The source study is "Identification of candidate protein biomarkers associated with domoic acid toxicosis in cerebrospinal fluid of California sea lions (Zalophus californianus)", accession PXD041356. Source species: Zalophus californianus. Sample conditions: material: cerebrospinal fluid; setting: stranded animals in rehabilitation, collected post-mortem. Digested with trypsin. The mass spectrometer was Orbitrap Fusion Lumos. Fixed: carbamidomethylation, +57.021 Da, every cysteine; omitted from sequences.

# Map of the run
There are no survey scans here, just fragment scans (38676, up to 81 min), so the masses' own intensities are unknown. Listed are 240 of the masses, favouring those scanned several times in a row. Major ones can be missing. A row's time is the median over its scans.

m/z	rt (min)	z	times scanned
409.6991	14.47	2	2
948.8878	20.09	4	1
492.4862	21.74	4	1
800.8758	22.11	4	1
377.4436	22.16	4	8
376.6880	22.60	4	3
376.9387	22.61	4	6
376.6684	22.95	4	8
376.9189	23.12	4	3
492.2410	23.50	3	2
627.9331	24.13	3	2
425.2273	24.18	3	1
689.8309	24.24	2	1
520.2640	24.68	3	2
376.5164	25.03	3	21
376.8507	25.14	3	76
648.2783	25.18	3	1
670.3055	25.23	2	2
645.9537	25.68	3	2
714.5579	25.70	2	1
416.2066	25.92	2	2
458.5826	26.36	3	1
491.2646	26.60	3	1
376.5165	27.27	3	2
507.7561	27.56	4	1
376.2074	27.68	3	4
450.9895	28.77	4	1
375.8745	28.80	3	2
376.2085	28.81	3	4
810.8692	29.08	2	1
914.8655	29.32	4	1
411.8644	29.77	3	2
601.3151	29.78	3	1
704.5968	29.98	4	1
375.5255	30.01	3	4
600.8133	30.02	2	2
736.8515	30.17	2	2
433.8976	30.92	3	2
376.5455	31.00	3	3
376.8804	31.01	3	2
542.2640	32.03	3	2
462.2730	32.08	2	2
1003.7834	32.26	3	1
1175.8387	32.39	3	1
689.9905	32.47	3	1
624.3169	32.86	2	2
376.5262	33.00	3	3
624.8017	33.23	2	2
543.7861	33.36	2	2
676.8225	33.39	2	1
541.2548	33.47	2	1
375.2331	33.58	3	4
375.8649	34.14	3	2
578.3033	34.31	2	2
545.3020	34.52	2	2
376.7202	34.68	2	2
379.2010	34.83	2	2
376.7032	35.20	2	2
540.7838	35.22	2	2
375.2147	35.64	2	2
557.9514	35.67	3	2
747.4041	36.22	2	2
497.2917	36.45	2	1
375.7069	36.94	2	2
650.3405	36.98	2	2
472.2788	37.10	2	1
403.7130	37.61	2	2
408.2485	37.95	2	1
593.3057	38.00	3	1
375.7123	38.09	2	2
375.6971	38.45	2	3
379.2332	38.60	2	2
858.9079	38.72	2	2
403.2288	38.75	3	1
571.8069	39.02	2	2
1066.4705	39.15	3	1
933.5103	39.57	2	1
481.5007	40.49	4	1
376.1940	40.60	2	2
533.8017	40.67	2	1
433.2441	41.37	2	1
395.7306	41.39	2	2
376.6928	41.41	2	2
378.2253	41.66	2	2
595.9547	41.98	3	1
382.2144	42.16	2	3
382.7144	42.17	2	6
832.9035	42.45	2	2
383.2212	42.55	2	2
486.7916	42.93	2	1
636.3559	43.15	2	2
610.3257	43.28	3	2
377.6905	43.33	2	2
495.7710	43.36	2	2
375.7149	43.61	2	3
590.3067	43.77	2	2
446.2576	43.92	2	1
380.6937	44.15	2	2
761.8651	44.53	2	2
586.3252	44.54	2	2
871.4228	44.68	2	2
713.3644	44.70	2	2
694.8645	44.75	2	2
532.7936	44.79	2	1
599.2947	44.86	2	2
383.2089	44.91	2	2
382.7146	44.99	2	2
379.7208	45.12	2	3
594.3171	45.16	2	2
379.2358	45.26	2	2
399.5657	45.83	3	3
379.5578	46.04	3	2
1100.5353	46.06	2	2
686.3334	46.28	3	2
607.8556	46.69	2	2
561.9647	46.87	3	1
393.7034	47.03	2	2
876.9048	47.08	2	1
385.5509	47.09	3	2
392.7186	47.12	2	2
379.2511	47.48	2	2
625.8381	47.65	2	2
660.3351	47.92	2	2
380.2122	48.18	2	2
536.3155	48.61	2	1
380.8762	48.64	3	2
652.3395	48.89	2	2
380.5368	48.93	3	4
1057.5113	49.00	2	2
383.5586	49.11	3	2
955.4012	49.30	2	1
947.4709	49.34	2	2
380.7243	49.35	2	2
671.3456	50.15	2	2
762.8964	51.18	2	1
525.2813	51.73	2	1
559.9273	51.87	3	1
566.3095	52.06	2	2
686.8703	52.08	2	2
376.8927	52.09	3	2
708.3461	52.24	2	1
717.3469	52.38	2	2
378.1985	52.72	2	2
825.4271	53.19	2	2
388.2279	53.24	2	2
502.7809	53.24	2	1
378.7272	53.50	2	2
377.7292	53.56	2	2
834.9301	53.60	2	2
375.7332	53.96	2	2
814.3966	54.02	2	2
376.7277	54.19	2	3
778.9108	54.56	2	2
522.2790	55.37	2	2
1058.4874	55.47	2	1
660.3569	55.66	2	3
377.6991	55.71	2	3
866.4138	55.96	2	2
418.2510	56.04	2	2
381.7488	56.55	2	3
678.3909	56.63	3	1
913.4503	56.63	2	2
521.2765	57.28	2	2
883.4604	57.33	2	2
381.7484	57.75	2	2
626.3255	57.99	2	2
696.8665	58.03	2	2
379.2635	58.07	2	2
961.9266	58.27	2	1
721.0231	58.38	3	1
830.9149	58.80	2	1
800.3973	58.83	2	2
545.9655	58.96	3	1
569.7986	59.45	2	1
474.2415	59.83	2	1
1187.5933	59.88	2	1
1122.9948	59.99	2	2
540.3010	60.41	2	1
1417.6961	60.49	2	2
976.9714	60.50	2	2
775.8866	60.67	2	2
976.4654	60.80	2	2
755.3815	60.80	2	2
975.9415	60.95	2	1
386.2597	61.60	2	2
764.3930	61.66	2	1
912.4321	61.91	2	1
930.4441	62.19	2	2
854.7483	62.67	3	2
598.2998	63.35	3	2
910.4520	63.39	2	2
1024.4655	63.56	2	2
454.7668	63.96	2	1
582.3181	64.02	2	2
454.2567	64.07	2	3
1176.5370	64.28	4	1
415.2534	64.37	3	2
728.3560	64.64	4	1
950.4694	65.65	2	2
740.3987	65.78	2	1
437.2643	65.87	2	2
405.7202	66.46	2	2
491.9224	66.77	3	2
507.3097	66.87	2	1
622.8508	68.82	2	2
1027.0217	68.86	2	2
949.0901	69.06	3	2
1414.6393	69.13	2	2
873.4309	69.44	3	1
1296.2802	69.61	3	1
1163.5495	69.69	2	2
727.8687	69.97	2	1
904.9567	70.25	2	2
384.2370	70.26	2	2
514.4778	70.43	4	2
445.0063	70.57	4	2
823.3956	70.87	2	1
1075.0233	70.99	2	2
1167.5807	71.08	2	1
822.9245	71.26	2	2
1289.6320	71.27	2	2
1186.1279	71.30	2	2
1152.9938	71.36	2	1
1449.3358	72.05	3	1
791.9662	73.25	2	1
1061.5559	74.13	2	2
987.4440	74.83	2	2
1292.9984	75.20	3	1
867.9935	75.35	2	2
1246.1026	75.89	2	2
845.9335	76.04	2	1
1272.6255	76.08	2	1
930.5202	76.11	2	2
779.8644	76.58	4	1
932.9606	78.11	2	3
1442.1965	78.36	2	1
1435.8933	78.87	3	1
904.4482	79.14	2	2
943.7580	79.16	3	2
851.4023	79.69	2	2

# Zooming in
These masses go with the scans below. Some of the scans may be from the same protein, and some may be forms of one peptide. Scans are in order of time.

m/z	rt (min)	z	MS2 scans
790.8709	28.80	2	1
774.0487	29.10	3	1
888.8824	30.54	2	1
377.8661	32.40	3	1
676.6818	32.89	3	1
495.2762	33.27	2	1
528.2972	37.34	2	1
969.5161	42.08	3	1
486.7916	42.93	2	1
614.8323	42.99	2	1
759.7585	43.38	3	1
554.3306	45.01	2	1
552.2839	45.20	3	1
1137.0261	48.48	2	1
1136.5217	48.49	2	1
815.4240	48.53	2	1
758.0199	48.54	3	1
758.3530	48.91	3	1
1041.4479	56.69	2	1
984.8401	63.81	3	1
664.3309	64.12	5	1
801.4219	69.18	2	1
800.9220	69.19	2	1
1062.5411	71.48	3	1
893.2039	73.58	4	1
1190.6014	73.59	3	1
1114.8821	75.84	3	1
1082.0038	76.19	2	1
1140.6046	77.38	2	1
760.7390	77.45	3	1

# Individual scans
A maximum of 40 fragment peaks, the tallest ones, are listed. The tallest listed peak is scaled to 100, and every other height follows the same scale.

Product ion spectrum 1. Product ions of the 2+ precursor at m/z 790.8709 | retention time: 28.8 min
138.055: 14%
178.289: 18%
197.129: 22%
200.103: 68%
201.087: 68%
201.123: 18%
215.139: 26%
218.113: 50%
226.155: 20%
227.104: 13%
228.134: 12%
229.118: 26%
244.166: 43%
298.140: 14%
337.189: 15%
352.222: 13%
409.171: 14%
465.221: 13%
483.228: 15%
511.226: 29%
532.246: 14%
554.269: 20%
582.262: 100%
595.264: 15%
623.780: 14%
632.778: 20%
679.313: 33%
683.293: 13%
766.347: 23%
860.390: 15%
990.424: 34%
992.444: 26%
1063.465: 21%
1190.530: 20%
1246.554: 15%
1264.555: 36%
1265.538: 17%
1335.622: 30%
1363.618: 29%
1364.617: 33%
Peak assignments: {"y_2 +QA": 218.113, "y_14": 1335.622, "b_5": 511.226, "b_6 +A": 582.262, "b_7 +P": 679.313, "b_8 +S": 766.347, "b_10 +PE": 992.444, "b_11 +A": 1063.465, "b_11^2": 532.246, "b_14 +GSG": 1264.555, "b_14^2": 632.778, "b_15 +V": 1363.618, "y_2-H2O": 200.103, "y_2-NH3": 201.087, "b_13-H2O^2": 595.264, "b_14-H2O": 1246.554, "b_14-H2O^2": 623.780, "a_5": 483.228, "a_6": 554.269, "int. PE": 227.104, "int. VQ": 228.134, "int. PEA": 298.140, "b_15 M+1": 1364.617}
Suggested sequence: ASSQHAPSPEAGSGVQA
Confidence: 99%
Next best: none in contention
Source protein: Probable hydrolase PNKD isoform X1 (LOC113919276, A0A6J2CHT1)

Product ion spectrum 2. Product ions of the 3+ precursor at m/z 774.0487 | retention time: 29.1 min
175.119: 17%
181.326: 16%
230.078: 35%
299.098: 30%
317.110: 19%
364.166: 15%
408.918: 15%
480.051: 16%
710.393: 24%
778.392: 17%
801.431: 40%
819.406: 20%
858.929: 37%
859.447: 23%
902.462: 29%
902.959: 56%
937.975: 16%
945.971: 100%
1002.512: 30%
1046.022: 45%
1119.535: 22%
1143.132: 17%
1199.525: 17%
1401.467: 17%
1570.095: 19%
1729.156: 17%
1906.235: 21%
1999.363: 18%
Peak assignments: {"y_1 +R": 175.119, "y_14^2": 801.431, "y_16^2 +SD": 902.462, "y_17^2 +S": 945.971, "y_18^2 +L": 1002.512, "b_2 +ND": 230.078, "b_3 +S": 317.110, "b_3-H2O": 299.098, "y_16^2 M+1": 902.959}
Suggested sequence: NDSLSSDQSESVRPSPPKPHR
Confidence: 90%
Next best: none in contention
Source protein: Regulating synaptic membrane exocytosis protein 1 isoform X1 (RIMS1, A0A6J2DPD8)

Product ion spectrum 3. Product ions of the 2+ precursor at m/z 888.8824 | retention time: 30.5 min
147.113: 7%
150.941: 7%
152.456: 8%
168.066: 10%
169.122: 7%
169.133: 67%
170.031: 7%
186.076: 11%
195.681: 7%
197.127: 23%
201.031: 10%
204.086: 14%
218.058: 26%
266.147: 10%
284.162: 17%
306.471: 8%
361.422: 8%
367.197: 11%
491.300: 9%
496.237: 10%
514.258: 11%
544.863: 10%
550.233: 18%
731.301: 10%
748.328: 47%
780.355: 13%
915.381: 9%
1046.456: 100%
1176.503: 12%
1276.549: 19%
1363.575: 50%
Peak assignments: {"y_1 +K": 147.113, "y_4 +CEN": 550.233, "y_6 +PT": 748.328, "y_9 +PSN": 1046.456, "y_11 +TE": 1276.549, "y_12 +S": 1363.575, "y_14^2 +PV": 780.355, "b_2 +GC": 218.058, "b_7": 731.301, "b_9 +PS": 915.381, "int. PV-CO": 169.133, "int. PV": 197.127, "int. PVS-H2O": 266.147, "int. PVS": 284.162}
Suggested sequence: GCPVSTEPSNPTCENK
Confidence: 99%
Next best: none in contention
Source protein: Holocytochrome c-type synthase (LOC113931147, A0A6J2E7K2)

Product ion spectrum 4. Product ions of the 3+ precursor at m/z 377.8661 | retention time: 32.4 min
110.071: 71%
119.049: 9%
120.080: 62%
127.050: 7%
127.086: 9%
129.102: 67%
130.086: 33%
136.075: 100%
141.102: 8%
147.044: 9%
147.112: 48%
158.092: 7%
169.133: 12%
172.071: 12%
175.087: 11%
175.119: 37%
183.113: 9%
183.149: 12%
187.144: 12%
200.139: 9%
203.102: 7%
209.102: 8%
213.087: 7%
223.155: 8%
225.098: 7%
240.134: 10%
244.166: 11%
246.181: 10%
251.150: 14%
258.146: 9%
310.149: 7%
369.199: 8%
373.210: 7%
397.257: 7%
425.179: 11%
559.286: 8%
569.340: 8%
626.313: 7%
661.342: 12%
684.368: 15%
Peak assignments: {"y_1 +K": 147.112, "y_3 +HL": 397.257, "y_5 +TA": 569.340, "y_6 +D": 684.368, "y_1-H2O": 129.102, "y_1-NH3": 130.086, "int. TAH": 310.149, "int. DTAH": 425.179, "Imm-H": 110.071, "Imm-Y": 136.075}
Suggested sequence: YGNIDTAHLK
Confidence: 90%
Next best: none in contention
Source protein: Glycine cleavage system P protein (GLDC, A0A6J2ET74)

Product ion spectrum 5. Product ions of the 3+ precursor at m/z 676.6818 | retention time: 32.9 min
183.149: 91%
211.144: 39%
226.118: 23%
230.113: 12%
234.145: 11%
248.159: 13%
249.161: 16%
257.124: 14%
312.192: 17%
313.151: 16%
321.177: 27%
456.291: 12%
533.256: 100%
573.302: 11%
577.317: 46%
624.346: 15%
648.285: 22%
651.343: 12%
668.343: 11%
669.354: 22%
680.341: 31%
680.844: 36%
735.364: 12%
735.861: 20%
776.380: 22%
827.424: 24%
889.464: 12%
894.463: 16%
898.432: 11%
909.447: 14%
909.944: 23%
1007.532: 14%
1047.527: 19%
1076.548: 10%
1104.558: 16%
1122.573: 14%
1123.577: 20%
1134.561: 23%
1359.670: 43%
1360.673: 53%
Peak assignments: {"y_2 +SK": 234.145, "y_3 +S": 321.177, "y_5 +PD": 533.256, "y_6 +D": 648.285, "y_7 +K": 776.380, "y_8 +L": 889.464, "y_10 +GT": 1047.527, "y_11 +S": 1134.561, "y_13 +PQ": 1359.670, "y_13^2": 680.341, "y_17^2": 909.447, "b_2 +PL": 211.144, "b_3 +T": 312.192, "b_6 +TQQ": 669.354, "b_8 +PQ": 894.463, "y_14-H2O^2": 735.364, "y_14-NH3^2": 735.861, "b_6-H2O": 651.343, "a_2": 183.149, "int. QP": 226.118, "int. TQ": 230.113, "int. QQ": 257.124, "int. PQS": 313.151, "y_13^2 M+1": 680.844, "y_17^2 M+1": 909.944, "y_13 M+1": 1360.673}
Suggested sequence: PLTTQQPQSGTLKDPDSSK
Confidence: 99%
Next best: none in contention
Source protein: Synapsin-2 (SYN2, A0A6J2C8F8)

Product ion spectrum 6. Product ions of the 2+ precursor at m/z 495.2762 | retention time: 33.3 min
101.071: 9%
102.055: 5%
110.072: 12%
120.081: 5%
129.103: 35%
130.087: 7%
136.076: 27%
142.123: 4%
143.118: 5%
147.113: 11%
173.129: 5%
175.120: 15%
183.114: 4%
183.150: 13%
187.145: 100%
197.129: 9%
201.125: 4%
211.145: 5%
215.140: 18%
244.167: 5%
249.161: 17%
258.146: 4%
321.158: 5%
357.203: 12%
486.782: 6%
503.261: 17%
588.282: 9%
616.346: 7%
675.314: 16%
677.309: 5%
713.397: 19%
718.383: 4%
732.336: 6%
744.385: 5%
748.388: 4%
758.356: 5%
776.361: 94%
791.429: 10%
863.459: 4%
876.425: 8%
Peak assignments: {"y_1 +K": 147.113, "y_5": 503.261, "y_6 +I": 616.346, "y_7 +P": 713.397, "y_7^2": 357.203, "y_1-H2O": 129.103, "y_1-NH3": 130.087, "a_2": 249.161, "Imm-Y": 136.076}
Suggested sequence: LYPIANGNK
Confidence: 99%
Next best: none in contention
Source protein: Carbonic anhydrase (CA1, A0A6J2DNW5)

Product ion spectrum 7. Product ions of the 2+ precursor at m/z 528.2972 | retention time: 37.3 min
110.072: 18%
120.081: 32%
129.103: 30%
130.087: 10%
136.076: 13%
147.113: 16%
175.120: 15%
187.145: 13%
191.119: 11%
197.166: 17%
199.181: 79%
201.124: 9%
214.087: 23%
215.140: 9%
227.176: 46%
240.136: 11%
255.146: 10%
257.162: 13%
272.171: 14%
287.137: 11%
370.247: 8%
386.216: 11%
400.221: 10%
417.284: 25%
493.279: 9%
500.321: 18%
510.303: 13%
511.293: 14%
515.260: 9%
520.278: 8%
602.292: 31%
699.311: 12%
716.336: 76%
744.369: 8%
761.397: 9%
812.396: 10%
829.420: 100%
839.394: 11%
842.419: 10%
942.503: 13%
Peak assignments: {"y_1 +R": 175.120, "y_2 +P": 272.171, "y_3 +N": 386.216, "y_4 +E": 515.260, "y_5 +S": 602.292, "y_6 +N": 716.336, "y_7 +L": 829.420, "y_8 +L": 942.503, "b_2 +LL": 227.176, "y_2-NH3": 255.146, "y_6-NH3": 699.311, "y_7-NH3": 812.396, "a_2": 199.181}
Suggested sequence: LLLNSENPR
Confidence: 99%
Next best: none in contention
Source protein: Tyrosine-protein kinase (SRC, A0A6J2FEG0)

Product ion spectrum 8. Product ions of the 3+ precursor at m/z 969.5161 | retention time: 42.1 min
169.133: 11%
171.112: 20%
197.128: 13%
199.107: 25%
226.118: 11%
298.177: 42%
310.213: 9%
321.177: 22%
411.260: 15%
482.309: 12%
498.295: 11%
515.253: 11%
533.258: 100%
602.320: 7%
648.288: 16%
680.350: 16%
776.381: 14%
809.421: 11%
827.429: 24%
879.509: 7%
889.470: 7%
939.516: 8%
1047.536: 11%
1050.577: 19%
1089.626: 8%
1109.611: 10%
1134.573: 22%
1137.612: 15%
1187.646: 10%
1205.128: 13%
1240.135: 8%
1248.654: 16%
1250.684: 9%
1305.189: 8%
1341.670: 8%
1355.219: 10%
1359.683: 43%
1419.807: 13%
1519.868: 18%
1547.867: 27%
Against scan 5, this peptide measures about 878.50 Da heavier. The peaks in common include that scan's y_5, y_6, y_7, y_8, y_10, y_11, y_13 and y_13^2. Shifted by that mass: scan 5's b_6 to 1547.867 (b_14 here).
Peak assignments: {"y_3 +SSK": 321.177, "y_5 +PD": 533.258, "y_6 +D": 648.288, "y_7 +K": 776.381, "y_8 +L": 889.470, "y_10 +GT": 1047.536, "y_11 +S": 1134.573, "y_13 +PQ": 1359.683, "y_13^2": 680.350, "y_22^2": 1205.128, "y_23^2 +S": 1248.654, "y_24^2 +L": 1305.189, "b_2 +TP": 199.107, "b_3 +V": 298.177, "b_4 +L": 411.260, "b_5 +S": 498.295, "b_8 +PQR": 879.509, "b_13": 1419.807, "b_14 +Q": 1547.867, "b_22^2": 1187.646, "y_5-H2O": 515.253, "y_13-H2O": 1341.670, "y_23-NH3^2": 1240.135, "a_2": 171.112, "a_14": 1519.868, "int. PV-CO": 169.133, "int. PV": 197.128, "int. PQ": 226.118, "int. PVL": 310.213}
Suggested sequence: TPVLSPQRPLTTQQPQSGTLKDPDSSK
Confidence: 99%
Next best: none in contention
Source protein: Synapsin-2 (SYN2, A0A6J2C8F8)

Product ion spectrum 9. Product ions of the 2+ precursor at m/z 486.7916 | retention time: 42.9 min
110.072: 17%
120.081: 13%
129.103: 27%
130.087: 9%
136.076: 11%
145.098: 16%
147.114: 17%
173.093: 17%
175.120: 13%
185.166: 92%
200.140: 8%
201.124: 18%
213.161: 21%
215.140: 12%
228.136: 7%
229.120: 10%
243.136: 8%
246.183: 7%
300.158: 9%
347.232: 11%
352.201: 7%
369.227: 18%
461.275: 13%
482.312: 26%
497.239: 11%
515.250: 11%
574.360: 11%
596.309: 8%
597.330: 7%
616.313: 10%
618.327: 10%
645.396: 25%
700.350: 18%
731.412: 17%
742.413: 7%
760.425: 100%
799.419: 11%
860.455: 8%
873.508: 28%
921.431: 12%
Peak assignments: {"y_1 +K": 147.114, "y_2 +V": 246.183, "y_3 +T": 347.232, "y_4 +N": 461.275, "y_5 +L": 574.360, "y_6 +A": 645.396, "y_7 +D": 760.425, "y_8 +L": 873.508, "b_2 +VL": 213.161, "y_1-H2O": 129.103, "y_1-NH3": 130.087, "y_7-H2O": 742.413, "a_2": 185.166, "int. LN-CO": 200.140, "int. TV": 201.124, "int. LN": 228.136, "int. LD": 229.120, "int. LDA": 300.158}
Suggested sequence: VLDALNTVK
Confidence: 99%
Next best: none in contention
Source protein: Carbonic anhydrase (CA1, A0A6J2DNW5)

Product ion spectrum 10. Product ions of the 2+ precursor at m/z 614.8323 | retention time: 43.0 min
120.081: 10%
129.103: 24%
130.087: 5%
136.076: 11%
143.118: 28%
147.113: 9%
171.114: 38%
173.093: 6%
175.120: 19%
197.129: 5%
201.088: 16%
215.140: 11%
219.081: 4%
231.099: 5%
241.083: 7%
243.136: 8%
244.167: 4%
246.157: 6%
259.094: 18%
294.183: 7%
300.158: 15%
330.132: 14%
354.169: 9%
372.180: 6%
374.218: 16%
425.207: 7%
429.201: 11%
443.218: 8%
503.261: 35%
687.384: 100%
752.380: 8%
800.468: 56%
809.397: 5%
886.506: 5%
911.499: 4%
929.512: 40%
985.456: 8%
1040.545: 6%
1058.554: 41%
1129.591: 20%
Peak assignments: {"y_1 +R": 175.120, "y_2 +A": 246.157, "y_3 +Q": 374.218, "y_4 +E": 503.261, "y_6 +AL": 687.384, "y_7 +L": 800.468, "y_8 +E": 929.512, "y_9 +E": 1058.554, "y_10 +A": 1129.591, "b_2 +VA": 171.114, "b_3 +E": 300.158, "b_4 +E": 429.201, "y_8-H2O": 911.499, "y_9-H2O": 1040.545, "a_2": 143.118, "int. AE-CO": 173.093, "int. AE": 201.088, "int. EL-CO": 215.140, "int. EE-CO": 231.099, "int. EE-H2O": 241.083, "int. EL": 243.136, "int. EE": 259.094, "int. AEE": 330.132, "int. EEL-H2O": 354.169, "int. EEL": 372.180, "int. AEEL": 443.218}
Suggested sequence: VAEELALEQAR
Confidence: 99%
Next best: none in contention
Source protein: MICOS complex subunit MIC19 isoform X2 (CHCHD3, A0A6J2BEK5)

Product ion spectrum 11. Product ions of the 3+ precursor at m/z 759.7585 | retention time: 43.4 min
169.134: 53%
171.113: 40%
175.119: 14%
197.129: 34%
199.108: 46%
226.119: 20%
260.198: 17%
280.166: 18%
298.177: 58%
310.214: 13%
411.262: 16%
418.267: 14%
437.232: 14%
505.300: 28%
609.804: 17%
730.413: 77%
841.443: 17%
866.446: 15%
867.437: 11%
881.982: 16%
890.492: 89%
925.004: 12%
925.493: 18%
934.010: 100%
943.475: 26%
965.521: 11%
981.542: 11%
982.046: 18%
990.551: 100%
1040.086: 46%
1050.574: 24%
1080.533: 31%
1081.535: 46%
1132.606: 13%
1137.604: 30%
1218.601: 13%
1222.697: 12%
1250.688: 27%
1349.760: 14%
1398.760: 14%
Compared with scan 8, the neutral mass is about 629.27 Da lighter. The peaks in common include scan 8's b_2, b_3 and b_4. Shifted by that mass, divided by the ion's charge: that scan's y_8 to 260.198 (y_2 here), y_10 to 418.267 (y_4 here), y_11 to 505.300 (y_5 here), y_13 to 730.413 (y_7 here), y_22^2 to 890.492 (y_16^2 here).
Peak assignments: {"y_2 +LK": 260.198, "y_4 +GT": 418.267, "y_5 +S": 505.300, "y_7 +PQ": 730.413, "y_13": 1398.760, "y_16^2 +PQR": 890.492, "y_17^2 +S": 934.010, "y_18^2 +L": 990.551, "y_19^2 +V": 1040.086, "b_2 +TP": 199.108, "b_3 +V": 298.177, "b_4 +L": 411.262, "y_8-NH3": 841.443, "y_16-NH3^2": 881.982, "y_17-H2O^2": 925.004, "y_17-NH3^2": 925.493, "y_18-H2O^2": 981.542, "y_18-NH3^2": 982.046, "b_3-H2O": 280.166, "a_2": 171.113, "int. PV-CO": 169.134, "int. PV": 197.129, "int. PQ": 226.119, "int. PVL": 310.214}
Suggested sequence: TPVLSPQRPLTTQQPQSGTLK
Confidence: 90%
Next best: none in contention
Source protein: Synapsin-2 (SYN2, A0A6J2C8F8)

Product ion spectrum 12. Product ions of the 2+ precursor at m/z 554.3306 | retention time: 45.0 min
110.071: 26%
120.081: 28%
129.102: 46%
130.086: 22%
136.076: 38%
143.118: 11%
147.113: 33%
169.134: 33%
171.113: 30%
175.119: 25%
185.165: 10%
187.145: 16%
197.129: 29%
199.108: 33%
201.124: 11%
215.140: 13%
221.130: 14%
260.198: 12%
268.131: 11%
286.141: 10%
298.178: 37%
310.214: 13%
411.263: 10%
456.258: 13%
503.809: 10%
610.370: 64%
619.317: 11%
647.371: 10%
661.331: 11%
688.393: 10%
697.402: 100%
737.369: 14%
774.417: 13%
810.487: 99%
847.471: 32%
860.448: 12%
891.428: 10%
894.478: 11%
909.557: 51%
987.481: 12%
Relative to scan 11, the neutral mass is about 1169.61 Da lighter. Shared peaks include scan 11's b_2, b_3 and b_4.
Peak assignments: {"y_5": 610.370, "y_6 +S": 697.402, "y_7 +L": 810.487, "y_8 +V": 909.557, "y_9^2 +P": 503.809, "b_2 +TP": 199.108, "b_3 +V": 298.178, "b_4 +L": 411.263, "a_2": 171.113, "int. PV-CO": 169.134, "int. PV": 197.129, "int. LS": 201.124, "int. PVL": 310.214}
Suggested sequence: TPVLSPQRPL
Confidence: 99%
Next best: none in contention
Source protein: Synapsin-2 (SYN2, A0A6J2C8F8)

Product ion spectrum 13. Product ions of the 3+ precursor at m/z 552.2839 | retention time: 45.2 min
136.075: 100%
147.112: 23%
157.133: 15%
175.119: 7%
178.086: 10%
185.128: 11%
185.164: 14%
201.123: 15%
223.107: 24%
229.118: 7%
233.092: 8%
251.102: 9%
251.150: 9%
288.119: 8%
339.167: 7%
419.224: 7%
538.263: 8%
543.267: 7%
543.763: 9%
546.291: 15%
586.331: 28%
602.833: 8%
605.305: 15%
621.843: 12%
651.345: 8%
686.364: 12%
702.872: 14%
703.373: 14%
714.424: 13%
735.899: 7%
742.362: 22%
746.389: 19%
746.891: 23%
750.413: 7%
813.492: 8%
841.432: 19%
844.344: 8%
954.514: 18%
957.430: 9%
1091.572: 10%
Peak assignments: {"y_1 +K": 147.112, "y_4 +NSA": 419.224, "y_5 +W": 605.305, "y_6 +H": 742.362, "y_7 +V": 841.432, "y_8 +L": 954.514, "y_9 +H": 1091.572, "y_9^2": 546.291, "y_10^2 +L": 602.833, "y_12^2 +AE": 702.872, "y_13^2 +S": 746.389, "b_2 +YS": 251.102, "y_2-NH3": 201.123, "b_2-H2O": 233.092, "a_2": 223.107, "int. LH": 251.150, "int. SAE": 288.119, "Imm-Y": 136.075, "y_12^2 M+1": 703.373, "y_13^2 M+1": 746.891}
Suggested sequence: YSAELHLVHWNSAK
Confidence: 99%
Next best: none in contention
Source protein: Carbonic anhydrase (CA1, A0A6J2DNW5)

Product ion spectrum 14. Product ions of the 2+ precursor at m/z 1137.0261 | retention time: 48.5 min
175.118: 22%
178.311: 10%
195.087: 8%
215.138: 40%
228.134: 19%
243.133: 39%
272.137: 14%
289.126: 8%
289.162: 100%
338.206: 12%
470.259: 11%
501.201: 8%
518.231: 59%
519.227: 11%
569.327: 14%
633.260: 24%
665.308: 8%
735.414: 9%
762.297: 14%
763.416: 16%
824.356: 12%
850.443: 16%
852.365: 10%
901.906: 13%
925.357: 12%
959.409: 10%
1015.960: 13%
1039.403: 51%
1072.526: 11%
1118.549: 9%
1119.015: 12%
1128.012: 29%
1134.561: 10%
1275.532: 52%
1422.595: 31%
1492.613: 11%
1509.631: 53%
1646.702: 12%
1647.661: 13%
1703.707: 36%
Peak assignments: {"y_1 +R": 175.118, "y_2 +N": 289.162, "y_4 +ND": 518.231, "y_5 +D": 633.260, "y_6 +E": 762.297, "y_7 +Y": 925.357, "y_8 +N": 1039.403, "y_10 +HV": 1275.532, "y_11 +F": 1422.595, "y_12 +S": 1509.631, "y_13 +H": 1646.702, "y_14 +G": 1703.707, "y_14^2": 852.365, "y_15^2 +V": 901.906, "b_2 +EI": 243.133, "b_4 +IN": 470.259, "b_5 +V": 569.327, "b_7 +GH": 763.416, "b_8 +S": 850.443, "b_10 +FH": 1134.561, "y_2-NH3": 272.137, "y_4-NH3": 501.201, "y_12-NH3": 1492.613, "b_3-H2O": 338.206, "a_2": 215.138, "a_7": 735.414, "prec-NH3^2": 1128.012, "int. GH": 195.087, "int. IN": 228.134}
Suggested sequence: EIINVGHSFHVNYEDNDNR isolated at M+1
Confidence: 99%
Next best: none in contention
Source protein: Carbonic anhydrase (CA1, A0A6J2DNW5)

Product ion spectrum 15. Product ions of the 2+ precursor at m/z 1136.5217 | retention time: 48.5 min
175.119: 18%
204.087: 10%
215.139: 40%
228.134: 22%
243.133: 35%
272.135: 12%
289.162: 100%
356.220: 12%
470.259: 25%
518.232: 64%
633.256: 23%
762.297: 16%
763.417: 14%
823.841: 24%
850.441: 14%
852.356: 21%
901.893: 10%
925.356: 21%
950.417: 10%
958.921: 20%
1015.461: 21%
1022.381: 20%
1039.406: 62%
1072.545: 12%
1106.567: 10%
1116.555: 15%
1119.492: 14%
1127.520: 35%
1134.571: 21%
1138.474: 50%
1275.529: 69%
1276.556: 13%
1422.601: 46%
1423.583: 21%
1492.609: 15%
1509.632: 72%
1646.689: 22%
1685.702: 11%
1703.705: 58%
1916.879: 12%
Peak assignments: {"y_1 +R": 175.119, "y_2 +N": 289.162, "y_4 +ND": 518.232, "y_5 +D": 633.256, "y_6 +E": 762.297, "y_7 +Y": 925.356, "y_8 +N": 1039.406, "y_9 +V": 1138.474, "y_10 +H": 1275.529, "y_11 +F": 1422.601, "y_12 +S": 1509.632, "y_13 +H": 1646.689, "y_13^2": 823.841, "y_14 +G": 1703.705, "y_14^2": 852.356, "y_15^2 +V": 901.893, "y_16^2 +N": 958.921, "y_17^2 +I": 1015.461, "b_2 +EI": 243.133, "b_3 +I": 356.220, "b_4 +N": 470.259, "b_7 +VGH": 763.417, "b_8 +S": 850.441, "b_10 +FH": 1134.571, "y_2-NH3": 272.135, "y_8-NH3": 1022.381, "y_12-NH3": 1492.609, "y_14-H2O": 1685.702, "y_16-NH3^2": 950.417, "b_10-H2O": 1116.555, "a_2": 215.139, "a_10": 1106.567, "prec-H2O^2": 1127.520, "int. IN": 228.134}
Suggested sequence: EIINVGHSFHVNYEDNDNR
Confidence: 99%
Next best: none in contention
Source protein: Carbonic anhydrase (CA1, A0A6J2DNW5)

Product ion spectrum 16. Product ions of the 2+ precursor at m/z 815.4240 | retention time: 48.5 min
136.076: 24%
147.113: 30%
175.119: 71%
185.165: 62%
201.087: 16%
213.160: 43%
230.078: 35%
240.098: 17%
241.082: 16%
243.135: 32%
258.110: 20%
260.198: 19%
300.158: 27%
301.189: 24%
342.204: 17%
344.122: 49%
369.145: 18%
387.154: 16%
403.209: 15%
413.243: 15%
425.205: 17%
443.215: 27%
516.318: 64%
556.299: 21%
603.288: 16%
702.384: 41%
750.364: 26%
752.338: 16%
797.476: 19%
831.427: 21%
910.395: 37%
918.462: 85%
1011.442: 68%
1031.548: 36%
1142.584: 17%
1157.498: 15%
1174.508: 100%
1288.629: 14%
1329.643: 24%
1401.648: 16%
Peak assignments: {"y_1 +K": 147.113, "y_2 +L": 260.198, "y_4 +QQ": 516.318, "y_6 +GE": 702.384, "y_7 +E": 831.427, "y_8 +S": 918.462, "y_9 +I": 1031.548, "y_11 +EQ": 1288.629, "b_2 +VL": 213.160, "b_3 +E": 342.204, "y_10-NH3": 1142.584, "a_2": 185.165, "int. EEQ-H2O": 369.145, "int. EEQ": 387.154}
Suggested sequence: VLEEQISEGEQQLK
Confidence: 99%
Next best: none in contention
Source protein: Sorting nexin-4 (SNX4, A0A6J2CHG0)
Looks chimeric with: NDGGIYTCFAENNR [z=2] - y_1 175.119, b_2 230.078, b_4 344.122, y_3 403.209, y_5 603.288, y_7 910.395, y_8 1011.442, y_9 1174.508

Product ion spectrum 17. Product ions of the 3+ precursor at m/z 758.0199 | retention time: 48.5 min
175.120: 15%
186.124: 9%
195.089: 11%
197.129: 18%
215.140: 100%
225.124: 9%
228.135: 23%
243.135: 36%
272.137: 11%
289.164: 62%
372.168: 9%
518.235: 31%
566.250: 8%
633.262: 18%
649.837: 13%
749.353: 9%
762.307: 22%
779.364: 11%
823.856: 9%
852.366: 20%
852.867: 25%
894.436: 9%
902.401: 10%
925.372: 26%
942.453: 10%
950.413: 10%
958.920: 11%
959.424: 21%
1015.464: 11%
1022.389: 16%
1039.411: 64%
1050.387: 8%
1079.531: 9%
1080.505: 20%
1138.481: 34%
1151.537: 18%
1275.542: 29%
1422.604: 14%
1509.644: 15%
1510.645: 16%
Same neutral mass as scan 15, at another charge and at about the same time. Recurring here: scan 15's y_9, y_10, y_11, y_12, y_13^2, y_14^2, y_16^2 and y_17^2.
Peak assignments: {"y_1 +R": 175.120, "y_2 +N": 289.164, "y_4 +ND": 518.235, "y_5 +D": 633.262, "y_6 +E": 762.307, "y_7 +Y": 925.372, "y_8 +N": 1039.411, "y_9 +V": 1138.481, "y_10 +H": 1275.542, "y_11 +F": 1422.604, "y_12 +S": 1509.644, "y_13^2 +H": 823.856, "y_14^2 +G": 852.366, "y_16^2 +NV": 958.920, "y_17^2 +I": 1015.464, "b_2 +EI": 243.135, "y_2-NH3": 272.137, "y_8-NH3": 1022.389, "y_16-NH3^2": 950.413, "b_2-H2O": 225.124, "a_2": 215.140, "int. GH": 195.089, "int. IN": 228.135, "int. HSF": 372.168, "y_14^2 M+1": 852.867, "y_16^2 M+1": 959.424, "y_12 M+1": 1510.645}
Suggested sequence: EIINVGHSFHVNYEDNDNR
Confidence: 99%
Next best: none in contention
Source protein: Carbonic anhydrase (CA1, A0A6J2DNW5)

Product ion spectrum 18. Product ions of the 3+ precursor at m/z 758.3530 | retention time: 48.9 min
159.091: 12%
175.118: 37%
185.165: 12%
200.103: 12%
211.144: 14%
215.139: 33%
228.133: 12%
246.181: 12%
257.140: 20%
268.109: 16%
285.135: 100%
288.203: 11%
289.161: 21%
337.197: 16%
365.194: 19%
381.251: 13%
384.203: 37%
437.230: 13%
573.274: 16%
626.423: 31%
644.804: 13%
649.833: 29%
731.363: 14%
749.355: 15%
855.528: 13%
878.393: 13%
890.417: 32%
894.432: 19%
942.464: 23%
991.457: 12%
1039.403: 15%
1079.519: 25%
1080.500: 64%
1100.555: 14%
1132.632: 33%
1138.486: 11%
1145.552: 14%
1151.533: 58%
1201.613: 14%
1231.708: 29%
Peak assignments: {"y_1 +R": 175.118, "y_2 +N": 289.161, "y_8": 1039.403, "y_9 +V": 1138.486, "a_2": 215.139}
Suggested sequence: EIINVGHSFHVNYEDNDNR isolated at M+1
Confidence: 55%
Next best: none in contention
Source protein: Carbonic anhydrase (CA1, A0A6J2DNW5), if the peptide is right

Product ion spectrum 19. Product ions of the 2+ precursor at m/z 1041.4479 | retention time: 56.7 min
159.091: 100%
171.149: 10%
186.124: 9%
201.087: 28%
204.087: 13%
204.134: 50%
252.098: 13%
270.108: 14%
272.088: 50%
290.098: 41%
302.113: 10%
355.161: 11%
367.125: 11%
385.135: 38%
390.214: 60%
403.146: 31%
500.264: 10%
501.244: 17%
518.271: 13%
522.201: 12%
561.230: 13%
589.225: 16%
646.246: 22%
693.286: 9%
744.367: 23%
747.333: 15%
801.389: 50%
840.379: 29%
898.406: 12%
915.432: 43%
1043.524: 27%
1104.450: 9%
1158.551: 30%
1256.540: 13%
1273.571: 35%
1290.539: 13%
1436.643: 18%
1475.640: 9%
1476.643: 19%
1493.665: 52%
Peak assignments: {"y_2 +GK": 204.134, "y_3 +W": 390.214, "y_4 +Q": 518.271, "y_6 +PE": 744.367, "y_7 +G": 801.389, "y_8 +N": 915.432, "y_9 +K": 1043.524, "y_10 +D": 1158.551, "y_11 +D": 1273.571, "y_12 +Y": 1436.643, "y_13 +G": 1493.665, "y_13^2": 747.333, "y_14^2 +W": 840.379, "b_2 +[Acetyl]-AS": 201.087, "b_4 +SD": 403.146, "b_5 +W": 589.225, "b_6 +G": 646.246, "y_2-H2O": 186.124, "y_4-H2O": 500.264, "y_4-NH3": 501.244, "y_8-NH3": 898.406, "y_13-NH3": 1476.643, "b_3-H2O": 270.108, "b_4-H2O": 385.135, "a_5": 561.230, "int. SSD-H2O": 272.088, "int. SSD": 290.098, "int. DW": 302.113, "int. PEQ": 355.161, "int. DWGY": 522.201, "Imm-W": 159.091}
Suggested sequence: [Acetyl]-ASSDWGYDDKNGPEQWGK
Confidence: 99%
Next best: none in contention
Source protein: Carbonic anhydrase (CA1, A0A6J2DNW5)

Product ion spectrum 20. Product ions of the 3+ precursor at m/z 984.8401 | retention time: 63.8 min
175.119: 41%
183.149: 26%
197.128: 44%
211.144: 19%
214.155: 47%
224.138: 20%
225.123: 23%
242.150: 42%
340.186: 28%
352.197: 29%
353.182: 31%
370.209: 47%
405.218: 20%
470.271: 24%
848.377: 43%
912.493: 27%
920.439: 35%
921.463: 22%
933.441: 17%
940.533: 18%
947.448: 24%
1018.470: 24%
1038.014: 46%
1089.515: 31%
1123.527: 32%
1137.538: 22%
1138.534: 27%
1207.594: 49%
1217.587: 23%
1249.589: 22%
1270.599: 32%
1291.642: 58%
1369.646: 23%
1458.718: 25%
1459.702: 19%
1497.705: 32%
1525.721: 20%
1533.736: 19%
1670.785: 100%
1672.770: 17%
Peak assignments: {"y_1 +R": 175.119, "y_8": 848.377, "y_9 +V": 947.448, "y_10 +A": 1018.470, "y_11 +A": 1089.515, "y_12 +Q": 1217.587, "y_15 +AGL": 1458.718, "y_17 +PD": 1670.785, "y_21^2": 1038.014, "y_24^2 +PLE": 1207.594, "y_26^2 +PA": 1291.642, "b_2 +QL": 242.150, "b_3 +Q": 370.209, "y_14-H2O": 1369.646, "b_2-H2O": 224.138, "b_2-NH3": 225.123, "b_3-H2O": 352.197, "b_3-NH3": 353.182, "a_2": 214.155, "int. PL-CO": 183.149, "int. PL": 211.144, "int. PLE": 340.186}
Suggested sequence: QLQPAPLEPLGHPDAGLQAAVSEEAEGAR isolated at M+1
Confidence: 90%
Next best: none in contention
Source protein: Sorting nexin-4 (SNX4, A0A6J2CHG0)

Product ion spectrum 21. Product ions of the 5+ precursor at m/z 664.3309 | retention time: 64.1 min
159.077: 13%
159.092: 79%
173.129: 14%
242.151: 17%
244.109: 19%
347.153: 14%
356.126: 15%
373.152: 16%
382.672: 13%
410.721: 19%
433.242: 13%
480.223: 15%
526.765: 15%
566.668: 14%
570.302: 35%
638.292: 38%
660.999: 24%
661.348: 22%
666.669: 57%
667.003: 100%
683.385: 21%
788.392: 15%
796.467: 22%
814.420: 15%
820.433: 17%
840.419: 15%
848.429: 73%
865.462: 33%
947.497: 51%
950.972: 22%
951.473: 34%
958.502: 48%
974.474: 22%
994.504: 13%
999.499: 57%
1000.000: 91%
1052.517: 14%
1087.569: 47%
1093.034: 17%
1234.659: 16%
Peak assignments: none
Suggested sequence: unidentified

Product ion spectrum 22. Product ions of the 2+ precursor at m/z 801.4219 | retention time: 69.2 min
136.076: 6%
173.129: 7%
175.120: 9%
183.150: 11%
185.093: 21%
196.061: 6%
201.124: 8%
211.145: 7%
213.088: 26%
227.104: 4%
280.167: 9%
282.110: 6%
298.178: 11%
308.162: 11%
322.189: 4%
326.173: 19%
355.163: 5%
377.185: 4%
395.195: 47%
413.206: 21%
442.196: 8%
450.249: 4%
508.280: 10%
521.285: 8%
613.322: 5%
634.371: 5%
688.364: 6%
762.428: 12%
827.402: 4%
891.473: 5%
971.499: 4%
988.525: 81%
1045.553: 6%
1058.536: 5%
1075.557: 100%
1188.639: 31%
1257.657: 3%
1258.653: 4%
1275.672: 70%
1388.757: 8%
Peak assignments: {"y_1 +R": 175.120, "y_2 +F": 322.189, "y_3 +Q": 450.249, "y_4 +A": 521.285, "y_5 +L": 634.371, "y_6 +Q": 762.428, "y_7 +E": 891.473, "y_8 +P": 988.525, "y_9 +S": 1075.557, "y_10 +I": 1188.639, "y_11 +S": 1275.672, "y_12 +I": 1388.757, "b_2 +DP": 213.088, "b_3 +I": 326.173, "b_4 +S": 413.206, "b_6 +IS": 613.322, "y_8-NH3": 971.499, "y_9-NH3": 1058.536, "y_11-H2O": 1257.657, "y_11-NH3": 1258.653, "b_3-H2O": 308.162, "b_4-H2O": 395.195, "b_5-H2O": 508.280, "a_2": 185.093, "a_3": 298.178, "int. IS-CO": 173.129, "int. PI-CO": 183.150, "int. IS": 201.124, "int. PI": 211.145, "int. PE": 227.104, "int. PEQ": 355.163, "int. SPEQ": 442.196}
Suggested sequence: DPISISPEQLAQFR isolated at M+1
Confidence: 99%
Next best: none in contention
Source protein: Carbonic anhydrase (CA1, A0A6J2DNW5)

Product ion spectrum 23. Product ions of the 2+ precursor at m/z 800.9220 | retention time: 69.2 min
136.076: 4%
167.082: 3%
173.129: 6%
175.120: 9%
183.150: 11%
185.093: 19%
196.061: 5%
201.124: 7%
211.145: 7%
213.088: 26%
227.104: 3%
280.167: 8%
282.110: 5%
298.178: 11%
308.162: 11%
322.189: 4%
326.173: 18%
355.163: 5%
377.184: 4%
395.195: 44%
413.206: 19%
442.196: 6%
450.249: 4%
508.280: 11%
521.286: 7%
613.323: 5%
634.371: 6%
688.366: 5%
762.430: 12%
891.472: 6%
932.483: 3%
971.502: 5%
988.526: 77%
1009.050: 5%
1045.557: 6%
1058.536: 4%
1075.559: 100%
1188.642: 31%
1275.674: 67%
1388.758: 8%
Peak assignments: {"y_1 +R": 175.120, "y_2 +F": 322.189, "y_3 +Q": 450.249, "y_4 +A": 521.286, "y_5 +L": 634.371, "y_6 +Q": 762.430, "y_7 +E": 891.472, "y_8 +P": 988.526, "y_9 +S": 1075.559, "y_10 +I": 1188.642, "y_11 +S": 1275.674, "y_12 +I": 1388.758, "b_2 +DP": 213.088, "b_3 +I": 326.173, "b_4 +S": 413.206, "b_6 +IS": 613.323, "y_8-NH3": 971.502, "y_9-NH3": 1058.536, "b_3-H2O": 308.162, "b_4-H2O": 395.195, "b_5-H2O": 508.280, "a_2": 185.093, "a_3": 298.178, "int. IS-CO": 173.129, "int. PI-CO": 183.150, "int. IS": 201.124, "int. PI": 211.145, "int. PE": 227.104, "int. PEQ": 355.163, "int. SPEQ": 442.196}
Suggested sequence: DPISISPEQLAQFR
Confidence: 99%
Next best: none in contention
Source protein: Carbonic anhydrase (CA1, A0A6J2DNW5)

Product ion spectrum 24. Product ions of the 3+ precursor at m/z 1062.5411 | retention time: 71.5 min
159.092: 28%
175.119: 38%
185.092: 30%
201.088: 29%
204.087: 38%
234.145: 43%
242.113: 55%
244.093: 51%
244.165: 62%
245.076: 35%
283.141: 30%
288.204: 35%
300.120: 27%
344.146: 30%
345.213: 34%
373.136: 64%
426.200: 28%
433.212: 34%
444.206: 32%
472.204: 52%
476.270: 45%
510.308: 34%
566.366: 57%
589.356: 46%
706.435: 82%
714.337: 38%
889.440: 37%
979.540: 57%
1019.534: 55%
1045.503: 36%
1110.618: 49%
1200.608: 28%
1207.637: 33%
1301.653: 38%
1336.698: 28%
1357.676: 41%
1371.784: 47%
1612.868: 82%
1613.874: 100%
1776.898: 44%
Peak assignments: {"y_2 +SK": 234.145, "y_4 +LE": 476.270, "y_5 +I": 589.356, "y_8 +YNI": 979.540, "y_11 +EEV": 1336.698, "y_16": 1776.898, "b_3 +AGD": 244.093, "b_4 +E": 373.136, "b_5 +V": 472.204, "b_7 +LE": 714.337, "b_20-H2O^2": 1045.503, "a_5": 444.206, "int. DEV": 344.146, "Imm-W": 159.092}
Suggested sequence: AGDEVLEWNGKPLPGATNEEVYNIILESK
Confidence: 90%
Next best: none in contention
Source protein: Regulating synaptic membrane exocytosis protein 1 isoform X1 (RIMS1, A0A6J2DPD8)

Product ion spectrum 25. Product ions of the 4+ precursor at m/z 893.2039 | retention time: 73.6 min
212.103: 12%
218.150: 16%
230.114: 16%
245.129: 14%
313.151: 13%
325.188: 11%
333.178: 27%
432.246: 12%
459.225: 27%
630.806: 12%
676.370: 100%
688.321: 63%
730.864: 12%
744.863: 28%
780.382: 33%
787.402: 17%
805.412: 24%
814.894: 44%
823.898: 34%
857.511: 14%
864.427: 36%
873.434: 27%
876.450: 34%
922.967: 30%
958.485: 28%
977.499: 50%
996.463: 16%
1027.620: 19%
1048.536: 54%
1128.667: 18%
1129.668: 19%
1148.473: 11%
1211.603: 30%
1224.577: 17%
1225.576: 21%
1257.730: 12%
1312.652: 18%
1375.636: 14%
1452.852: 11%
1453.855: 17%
Peak assignments: {"y_2 +AK": 218.150, "y_3 +D": 333.178, "y_4 +V": 432.246, "y_6 +PF": 676.370, "y_7 +E": 805.412, "y_8 +A": 876.450, "y_9 +T": 977.499, "y_10 +A": 1048.536, "y_11 +Y": 1211.603, "y_12 +T": 1312.652, "b_10^2": 630.806, "b_11 +D": 1375.636, "b_11^2": 688.321, "b_12^2 +I": 744.863, "b_13^2 +A": 780.382, "b_14^2 +S": 823.898, "b_15^2 +V": 873.434, "b_16^2 +V": 922.967, "b_17^2 +A": 958.485, "y_7-H2O": 787.402, "b_14-H2O^2": 814.894, "b_15-H2O^2": 864.427, "int. TQ-H2O": 212.103, "int. TQ": 230.114, "int. PF": 245.129, "int. PFVD": 459.225}
Suggested sequence: VKVENHYDFQDIASVVALTQTYATAEPFVDAK
Confidence: 99%
Next best: none in contention
Source protein: Synapsin-2 (SYN2, A0A6J2C8F8)
Looks chimeric with: AHITLGCAGDVEPVQTGIDLLEIVR [z=3] - y_7 857.511, b_10 996.463, y_9 1027.620, y_10 1128.667, b_12 1224.577, y_13 1452.852

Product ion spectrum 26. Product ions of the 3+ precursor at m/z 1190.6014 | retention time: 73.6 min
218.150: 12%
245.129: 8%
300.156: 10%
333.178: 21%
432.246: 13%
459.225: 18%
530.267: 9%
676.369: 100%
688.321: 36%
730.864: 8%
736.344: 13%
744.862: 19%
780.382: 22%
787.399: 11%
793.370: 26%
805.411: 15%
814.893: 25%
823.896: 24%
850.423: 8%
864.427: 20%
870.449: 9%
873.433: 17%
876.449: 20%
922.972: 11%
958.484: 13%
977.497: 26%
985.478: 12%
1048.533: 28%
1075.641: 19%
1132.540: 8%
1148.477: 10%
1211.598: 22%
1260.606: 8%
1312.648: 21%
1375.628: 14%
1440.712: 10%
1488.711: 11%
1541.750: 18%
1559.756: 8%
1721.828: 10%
The same neutral mass as scan 25, in a different charge state and at about the same time. The peaks in common include that scan's y_4, y_6, y_7, y_8, y_9, y_10, y_11 and y_12.
Peak assignments: {"y_2 +AK": 218.150, "y_3 +D": 333.178, "y_4 +V": 432.246, "y_6 +PF": 676.369, "y_7 +E": 805.411, "y_8 +A": 876.449, "y_9 +T": 977.497, "y_10 +A": 1048.533, "y_11 +Y": 1211.598, "y_12 +T": 1312.648, "y_13 +Q": 1440.712, "y_14 +T": 1541.750, "b_7": 870.449, "b_8 +D": 985.478, "b_9 +F": 1132.540, "b_10 +Q": 1260.606, "b_11 +D": 1375.628, "b_11^2": 688.321, "b_12 +I": 1488.711, "b_12^2": 744.862, "b_13 +A": 1559.756, "b_13^2": 780.382, "b_14^2 +S": 823.896, "b_15^2 +V": 873.433, "b_16^2 +V": 922.972, "b_17^2 +A": 958.484, "y_7-H2O": 787.399, "b_12-NH3^2": 736.344, "b_14-H2O^2": 814.893, "b_15-H2O^2": 864.427, "int. PF": 245.129, "int. DIA": 300.156, "int. PFVD": 459.225}
Suggested sequence: VKVENHYDFQDIASVVALTQTYATAEPFVDAK
Confidence: 99%
Next best: none in contention
Source protein: Synapsin-2 (SYN2, A0A6J2C8F8)

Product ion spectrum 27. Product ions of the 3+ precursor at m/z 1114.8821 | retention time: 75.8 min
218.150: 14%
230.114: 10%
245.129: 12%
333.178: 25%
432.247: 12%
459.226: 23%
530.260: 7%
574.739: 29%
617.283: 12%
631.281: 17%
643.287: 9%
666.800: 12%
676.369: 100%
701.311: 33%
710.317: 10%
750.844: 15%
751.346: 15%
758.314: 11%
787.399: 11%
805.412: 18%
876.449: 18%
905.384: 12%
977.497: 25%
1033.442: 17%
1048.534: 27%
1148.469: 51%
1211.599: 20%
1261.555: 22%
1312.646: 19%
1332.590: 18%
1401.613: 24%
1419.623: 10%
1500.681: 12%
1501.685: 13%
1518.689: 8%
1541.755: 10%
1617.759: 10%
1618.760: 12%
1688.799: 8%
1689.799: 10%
Relative to scan 26, this peptide measures about 227.16 Da lighter. Recurring here: that scan's y_6, y_7, y_8, y_9, y_10, y_11, y_12 and y_14. Shifted by that mass: scan 26's b_7 to 643.287 (b_5 here), b_8 to 758.314 (b_6 here), b_9 to 905.384 (b_7 here), b_10 to 1033.442 (b_8 here), b_11 to 1148.469 (b_9 here).
Peak assignments: {"y_2 +AK": 218.150, "y_3 +D": 333.178, "y_4 +V": 432.247, "y_6 +PF": 676.369, "y_7 +E": 805.412, "y_8 +A": 876.449, "y_9 +T": 977.497, "y_10 +A": 1048.534, "y_11 +Y": 1211.599, "y_12 +T": 1312.646, "y_14 +TQ": 1541.755, "b_5": 643.287, "b_6 +D": 758.314, "b_7 +F": 905.384, "b_8 +Q": 1033.442, "b_9 +D": 1148.469, "b_9^2": 574.739, "b_10 +I": 1261.555, "b_10^2": 631.281, "b_11 +A": 1332.590, "b_11^2": 666.800, "b_12 +S": 1419.623, "b_12^2": 710.317, "b_13 +V": 1518.689, "b_14 +V": 1617.759, "b_15 +A": 1688.799, "y_7-H2O": 787.399, "b_12-H2O": 1401.613, "b_12-H2O^2": 701.311, "b_13-H2O": 1500.681, "b_13-H2O^2": 750.844, "int. TQ": 230.114, "int. PF": 245.129, "int. PFVD": 459.226, "int. PFVDA": 530.260, "b_13-H2O^2 M+1": 751.346, "b_13-H2O M+1": 1501.685, "b_14 M+1": 1618.760, "b_15 M+1": 1689.799}
Suggested sequence: VENHYDFQDIASVVALTQTYATAEPFVDAK
Confidence: 99%
Next best: none in contention
Source protein: Synapsin-2 (SYN2, A0A6J2C8F8)

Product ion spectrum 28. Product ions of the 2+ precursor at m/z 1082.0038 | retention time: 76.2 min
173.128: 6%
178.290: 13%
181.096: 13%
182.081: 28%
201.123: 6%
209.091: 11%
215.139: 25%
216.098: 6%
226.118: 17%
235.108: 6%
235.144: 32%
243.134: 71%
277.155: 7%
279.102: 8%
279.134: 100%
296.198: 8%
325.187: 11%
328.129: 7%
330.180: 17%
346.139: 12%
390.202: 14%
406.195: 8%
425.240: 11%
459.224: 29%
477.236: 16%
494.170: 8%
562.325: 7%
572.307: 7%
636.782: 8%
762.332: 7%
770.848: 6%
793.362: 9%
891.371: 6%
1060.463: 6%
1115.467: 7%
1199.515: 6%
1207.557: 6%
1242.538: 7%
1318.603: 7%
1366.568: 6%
Peak assignments: none
Suggested sequence: no confident match

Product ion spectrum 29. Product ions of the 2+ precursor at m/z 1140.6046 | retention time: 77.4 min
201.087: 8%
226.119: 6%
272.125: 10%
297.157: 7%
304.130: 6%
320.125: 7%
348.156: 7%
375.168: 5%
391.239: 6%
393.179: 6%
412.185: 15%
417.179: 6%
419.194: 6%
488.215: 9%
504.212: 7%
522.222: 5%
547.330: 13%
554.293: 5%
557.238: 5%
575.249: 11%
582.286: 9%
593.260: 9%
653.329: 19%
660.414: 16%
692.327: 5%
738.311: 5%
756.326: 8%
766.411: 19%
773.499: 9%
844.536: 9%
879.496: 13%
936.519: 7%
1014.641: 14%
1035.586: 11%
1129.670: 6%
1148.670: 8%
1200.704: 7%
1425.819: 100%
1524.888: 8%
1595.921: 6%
Peak assignments: {"y_3 +LMK": 391.239, "y_5 +GV": 547.330, "y_6 +I": 660.414, "y_7 +I": 773.499, "y_8 +A": 844.536, "y_10 +GL": 1014.641, "y_11 +D": 1129.670, "y_12 +A": 1200.704, "y_14 +PQ": 1425.819, "y_15 +V": 1524.888, "y_16 +A": 1595.921, "b_7": 756.326, "b_3-H2O": 320.125, "b_7-H2O": 738.311, "int. AE": 201.087, "int. PQ": 226.119, "int. AEA": 272.125, "int. PQA": 297.157, "int. FAE": 348.156, "int. SSFA": 393.179, "int. PQAD": 412.185, "int. FAEA": 419.194}
Suggested sequence: YSSFAEAVPQADGLAIIGVLMK
Confidence: 99%
Next best: none in contention
Source protein: Carbonic anhydrase (CA1, A0A6J2DNW5)

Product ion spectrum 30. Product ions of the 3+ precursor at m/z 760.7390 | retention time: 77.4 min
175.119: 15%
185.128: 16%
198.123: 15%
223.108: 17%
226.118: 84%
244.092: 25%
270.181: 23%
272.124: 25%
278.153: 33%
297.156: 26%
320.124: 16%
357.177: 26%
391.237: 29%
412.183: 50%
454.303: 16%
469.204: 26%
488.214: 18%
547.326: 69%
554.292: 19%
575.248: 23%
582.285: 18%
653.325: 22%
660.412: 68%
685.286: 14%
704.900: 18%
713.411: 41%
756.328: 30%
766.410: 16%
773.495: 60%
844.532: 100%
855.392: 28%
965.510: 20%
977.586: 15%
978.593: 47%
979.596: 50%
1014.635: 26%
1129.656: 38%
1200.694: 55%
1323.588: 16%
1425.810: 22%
Same neutral mass as scan 29, in a different charge state and at about the same time. Shared peaks include scan 29's y_5, y_6, y_7, y_8, y_10, y_11, y_12 and y_14.
Peak assignments: {"y_2 +MK": 278.153, "y_3 +L": 391.237, "y_5 +GV": 547.326, "y_6 +I": 660.412, "y_7 +I": 773.495, "y_8 +A": 844.532, "y_10 +GL": 1014.635, "y_11 +D": 1129.656, "y_12 +A": 1200.694, "y_14 +PQ": 1425.810, "y_14^2": 713.411, "b_6": 685.286, "b_7 +A": 756.328, "b_8 +V": 855.392, "b_13": 1323.588, "y_14-NH3^2": 704.900, "b_3-H2O": 320.124, "a_2": 223.108, "int. LA": 185.128, "int. PQ-CO": 198.123, "int. PQ": 226.118, "int. ADG": 244.092, "int. IGV": 270.181, "int. AEA": 272.124, "int. PQA": 297.156, "int. ADGL": 357.177, "int. PQAD": 412.183, "int. PQADG": 469.204, "int. PQADGL": 582.285}
Suggested sequence: YSSFAEAVPQADGLAIIGVLMK
Confidence: 99%
Next best: none in contention
Source protein: Carbonic anhydrase (CA1, A0A6J2DNW5)

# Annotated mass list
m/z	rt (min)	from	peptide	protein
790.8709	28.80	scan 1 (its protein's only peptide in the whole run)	ASSQHAPSPEAGSGVQA	Probable hydrolase PNKD isoform X1 (A0A6J2CHT1) (rests on one peptide)
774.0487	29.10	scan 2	NDSLSSDQSESVRPSPPKPHR	RIMS1
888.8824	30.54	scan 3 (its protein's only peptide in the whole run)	GCPVSTEPSNPTCENK	Holocytochrome c-type synthase (A0A6J2E7K2) (rests on one peptide)
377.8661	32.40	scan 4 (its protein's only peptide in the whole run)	YGNIDTAHLK	GLDC (rests on one peptide)
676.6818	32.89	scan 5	PLTTQQPQSGTLKDPDSSK	SYN2
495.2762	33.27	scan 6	LYPIANGNK	CA1
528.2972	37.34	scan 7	LLLNSENPR	SRC
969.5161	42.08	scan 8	TPVLSPQRPLTTQQPQSGTLKDPDSSK	SYN2
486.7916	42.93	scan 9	VLDALNTVK	CA1
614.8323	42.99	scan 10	VAEELALEQAR	CHCHD3
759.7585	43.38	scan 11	TPVLSPQRPLTTQQPQSGTLK	SYN2
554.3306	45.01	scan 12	TPVLSPQRPL	SYN2
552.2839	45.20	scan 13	YSAELHLVHWNSAK	CA1
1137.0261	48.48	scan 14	EIINVGHSFHVNYEDNDNR isolated at M+1	CA1
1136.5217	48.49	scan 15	EIINVGHSFHVNYEDNDNR	CA1
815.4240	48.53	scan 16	VLEEQISEGEQQLK	SNX4
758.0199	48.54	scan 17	EIINVGHSFHVNYEDNDNR	CA1
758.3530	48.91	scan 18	EIINVGHSFHVNYEDNDNR isolated at M+1 (uncertain)	CA1, if the peptide is right
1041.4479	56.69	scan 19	[Acetyl]-ASSDWGYDDKNGPEQWGK	CA1
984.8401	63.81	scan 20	QLQPAPLEPLGHPDAGLQAAVSEEAEGAR isolated at M+1	SNX4
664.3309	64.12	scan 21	no label	-
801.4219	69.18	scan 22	DPISISPEQLAQFR isolated at M+1	CA1
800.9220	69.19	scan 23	DPISISPEQLAQFR	CA1
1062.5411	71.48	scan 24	AGDEVLEWNGKPLPGATNEEVYNIILESK	RIMS1
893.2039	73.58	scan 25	VKVENHYDFQDIASVVALTQTYATAEPFVDAK	SYN2
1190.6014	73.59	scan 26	VKVENHYDFQDIASVVALTQTYATAEPFVDAK	SYN2
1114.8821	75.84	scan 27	VENHYDFQDIASVVALTQTYATAEPFVDAK	SYN2
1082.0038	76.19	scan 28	no label	-
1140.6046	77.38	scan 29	YSSFAEAVPQADGLAIIGVLMK	CA1
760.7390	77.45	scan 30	YSSFAEAVPQADGLAIIGVLMK	CA1

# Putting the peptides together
- Scans 2 and 24: 2 peptides of Regulating synaptic membrane exocytosis protein 1 isoform X1 (RIMS1, A0A6J2DPD8). These scans cover residues 498-518 and 652-680 of its 1638 residues.
- Scans 5, 8, 11, 12, 25, 26 and 27: 6 peptides of Synapsin-2 (SYN2, A0A6J2C8F8). These scans cover residues 285-316 and 426-452 of its 578 residues.
- Scans 6, 9, 13, 14, 15, 17, 19, 22, 23, 29 and 30: 7 peptides of Carbonic anhydrase (CA1, A0A6J2DNW5). These scans cover residues 2-28, 59-77, 115-150, 161-169 and 215-228 of its 261 residues. Scan 18 may belong here too.
- Scans 16 and 20: 2 peptides of Sorting nexin-4 (SNX4, A0A6J2CHG0). These scans cover residues 11-39 and 377-390 of its 450 residues.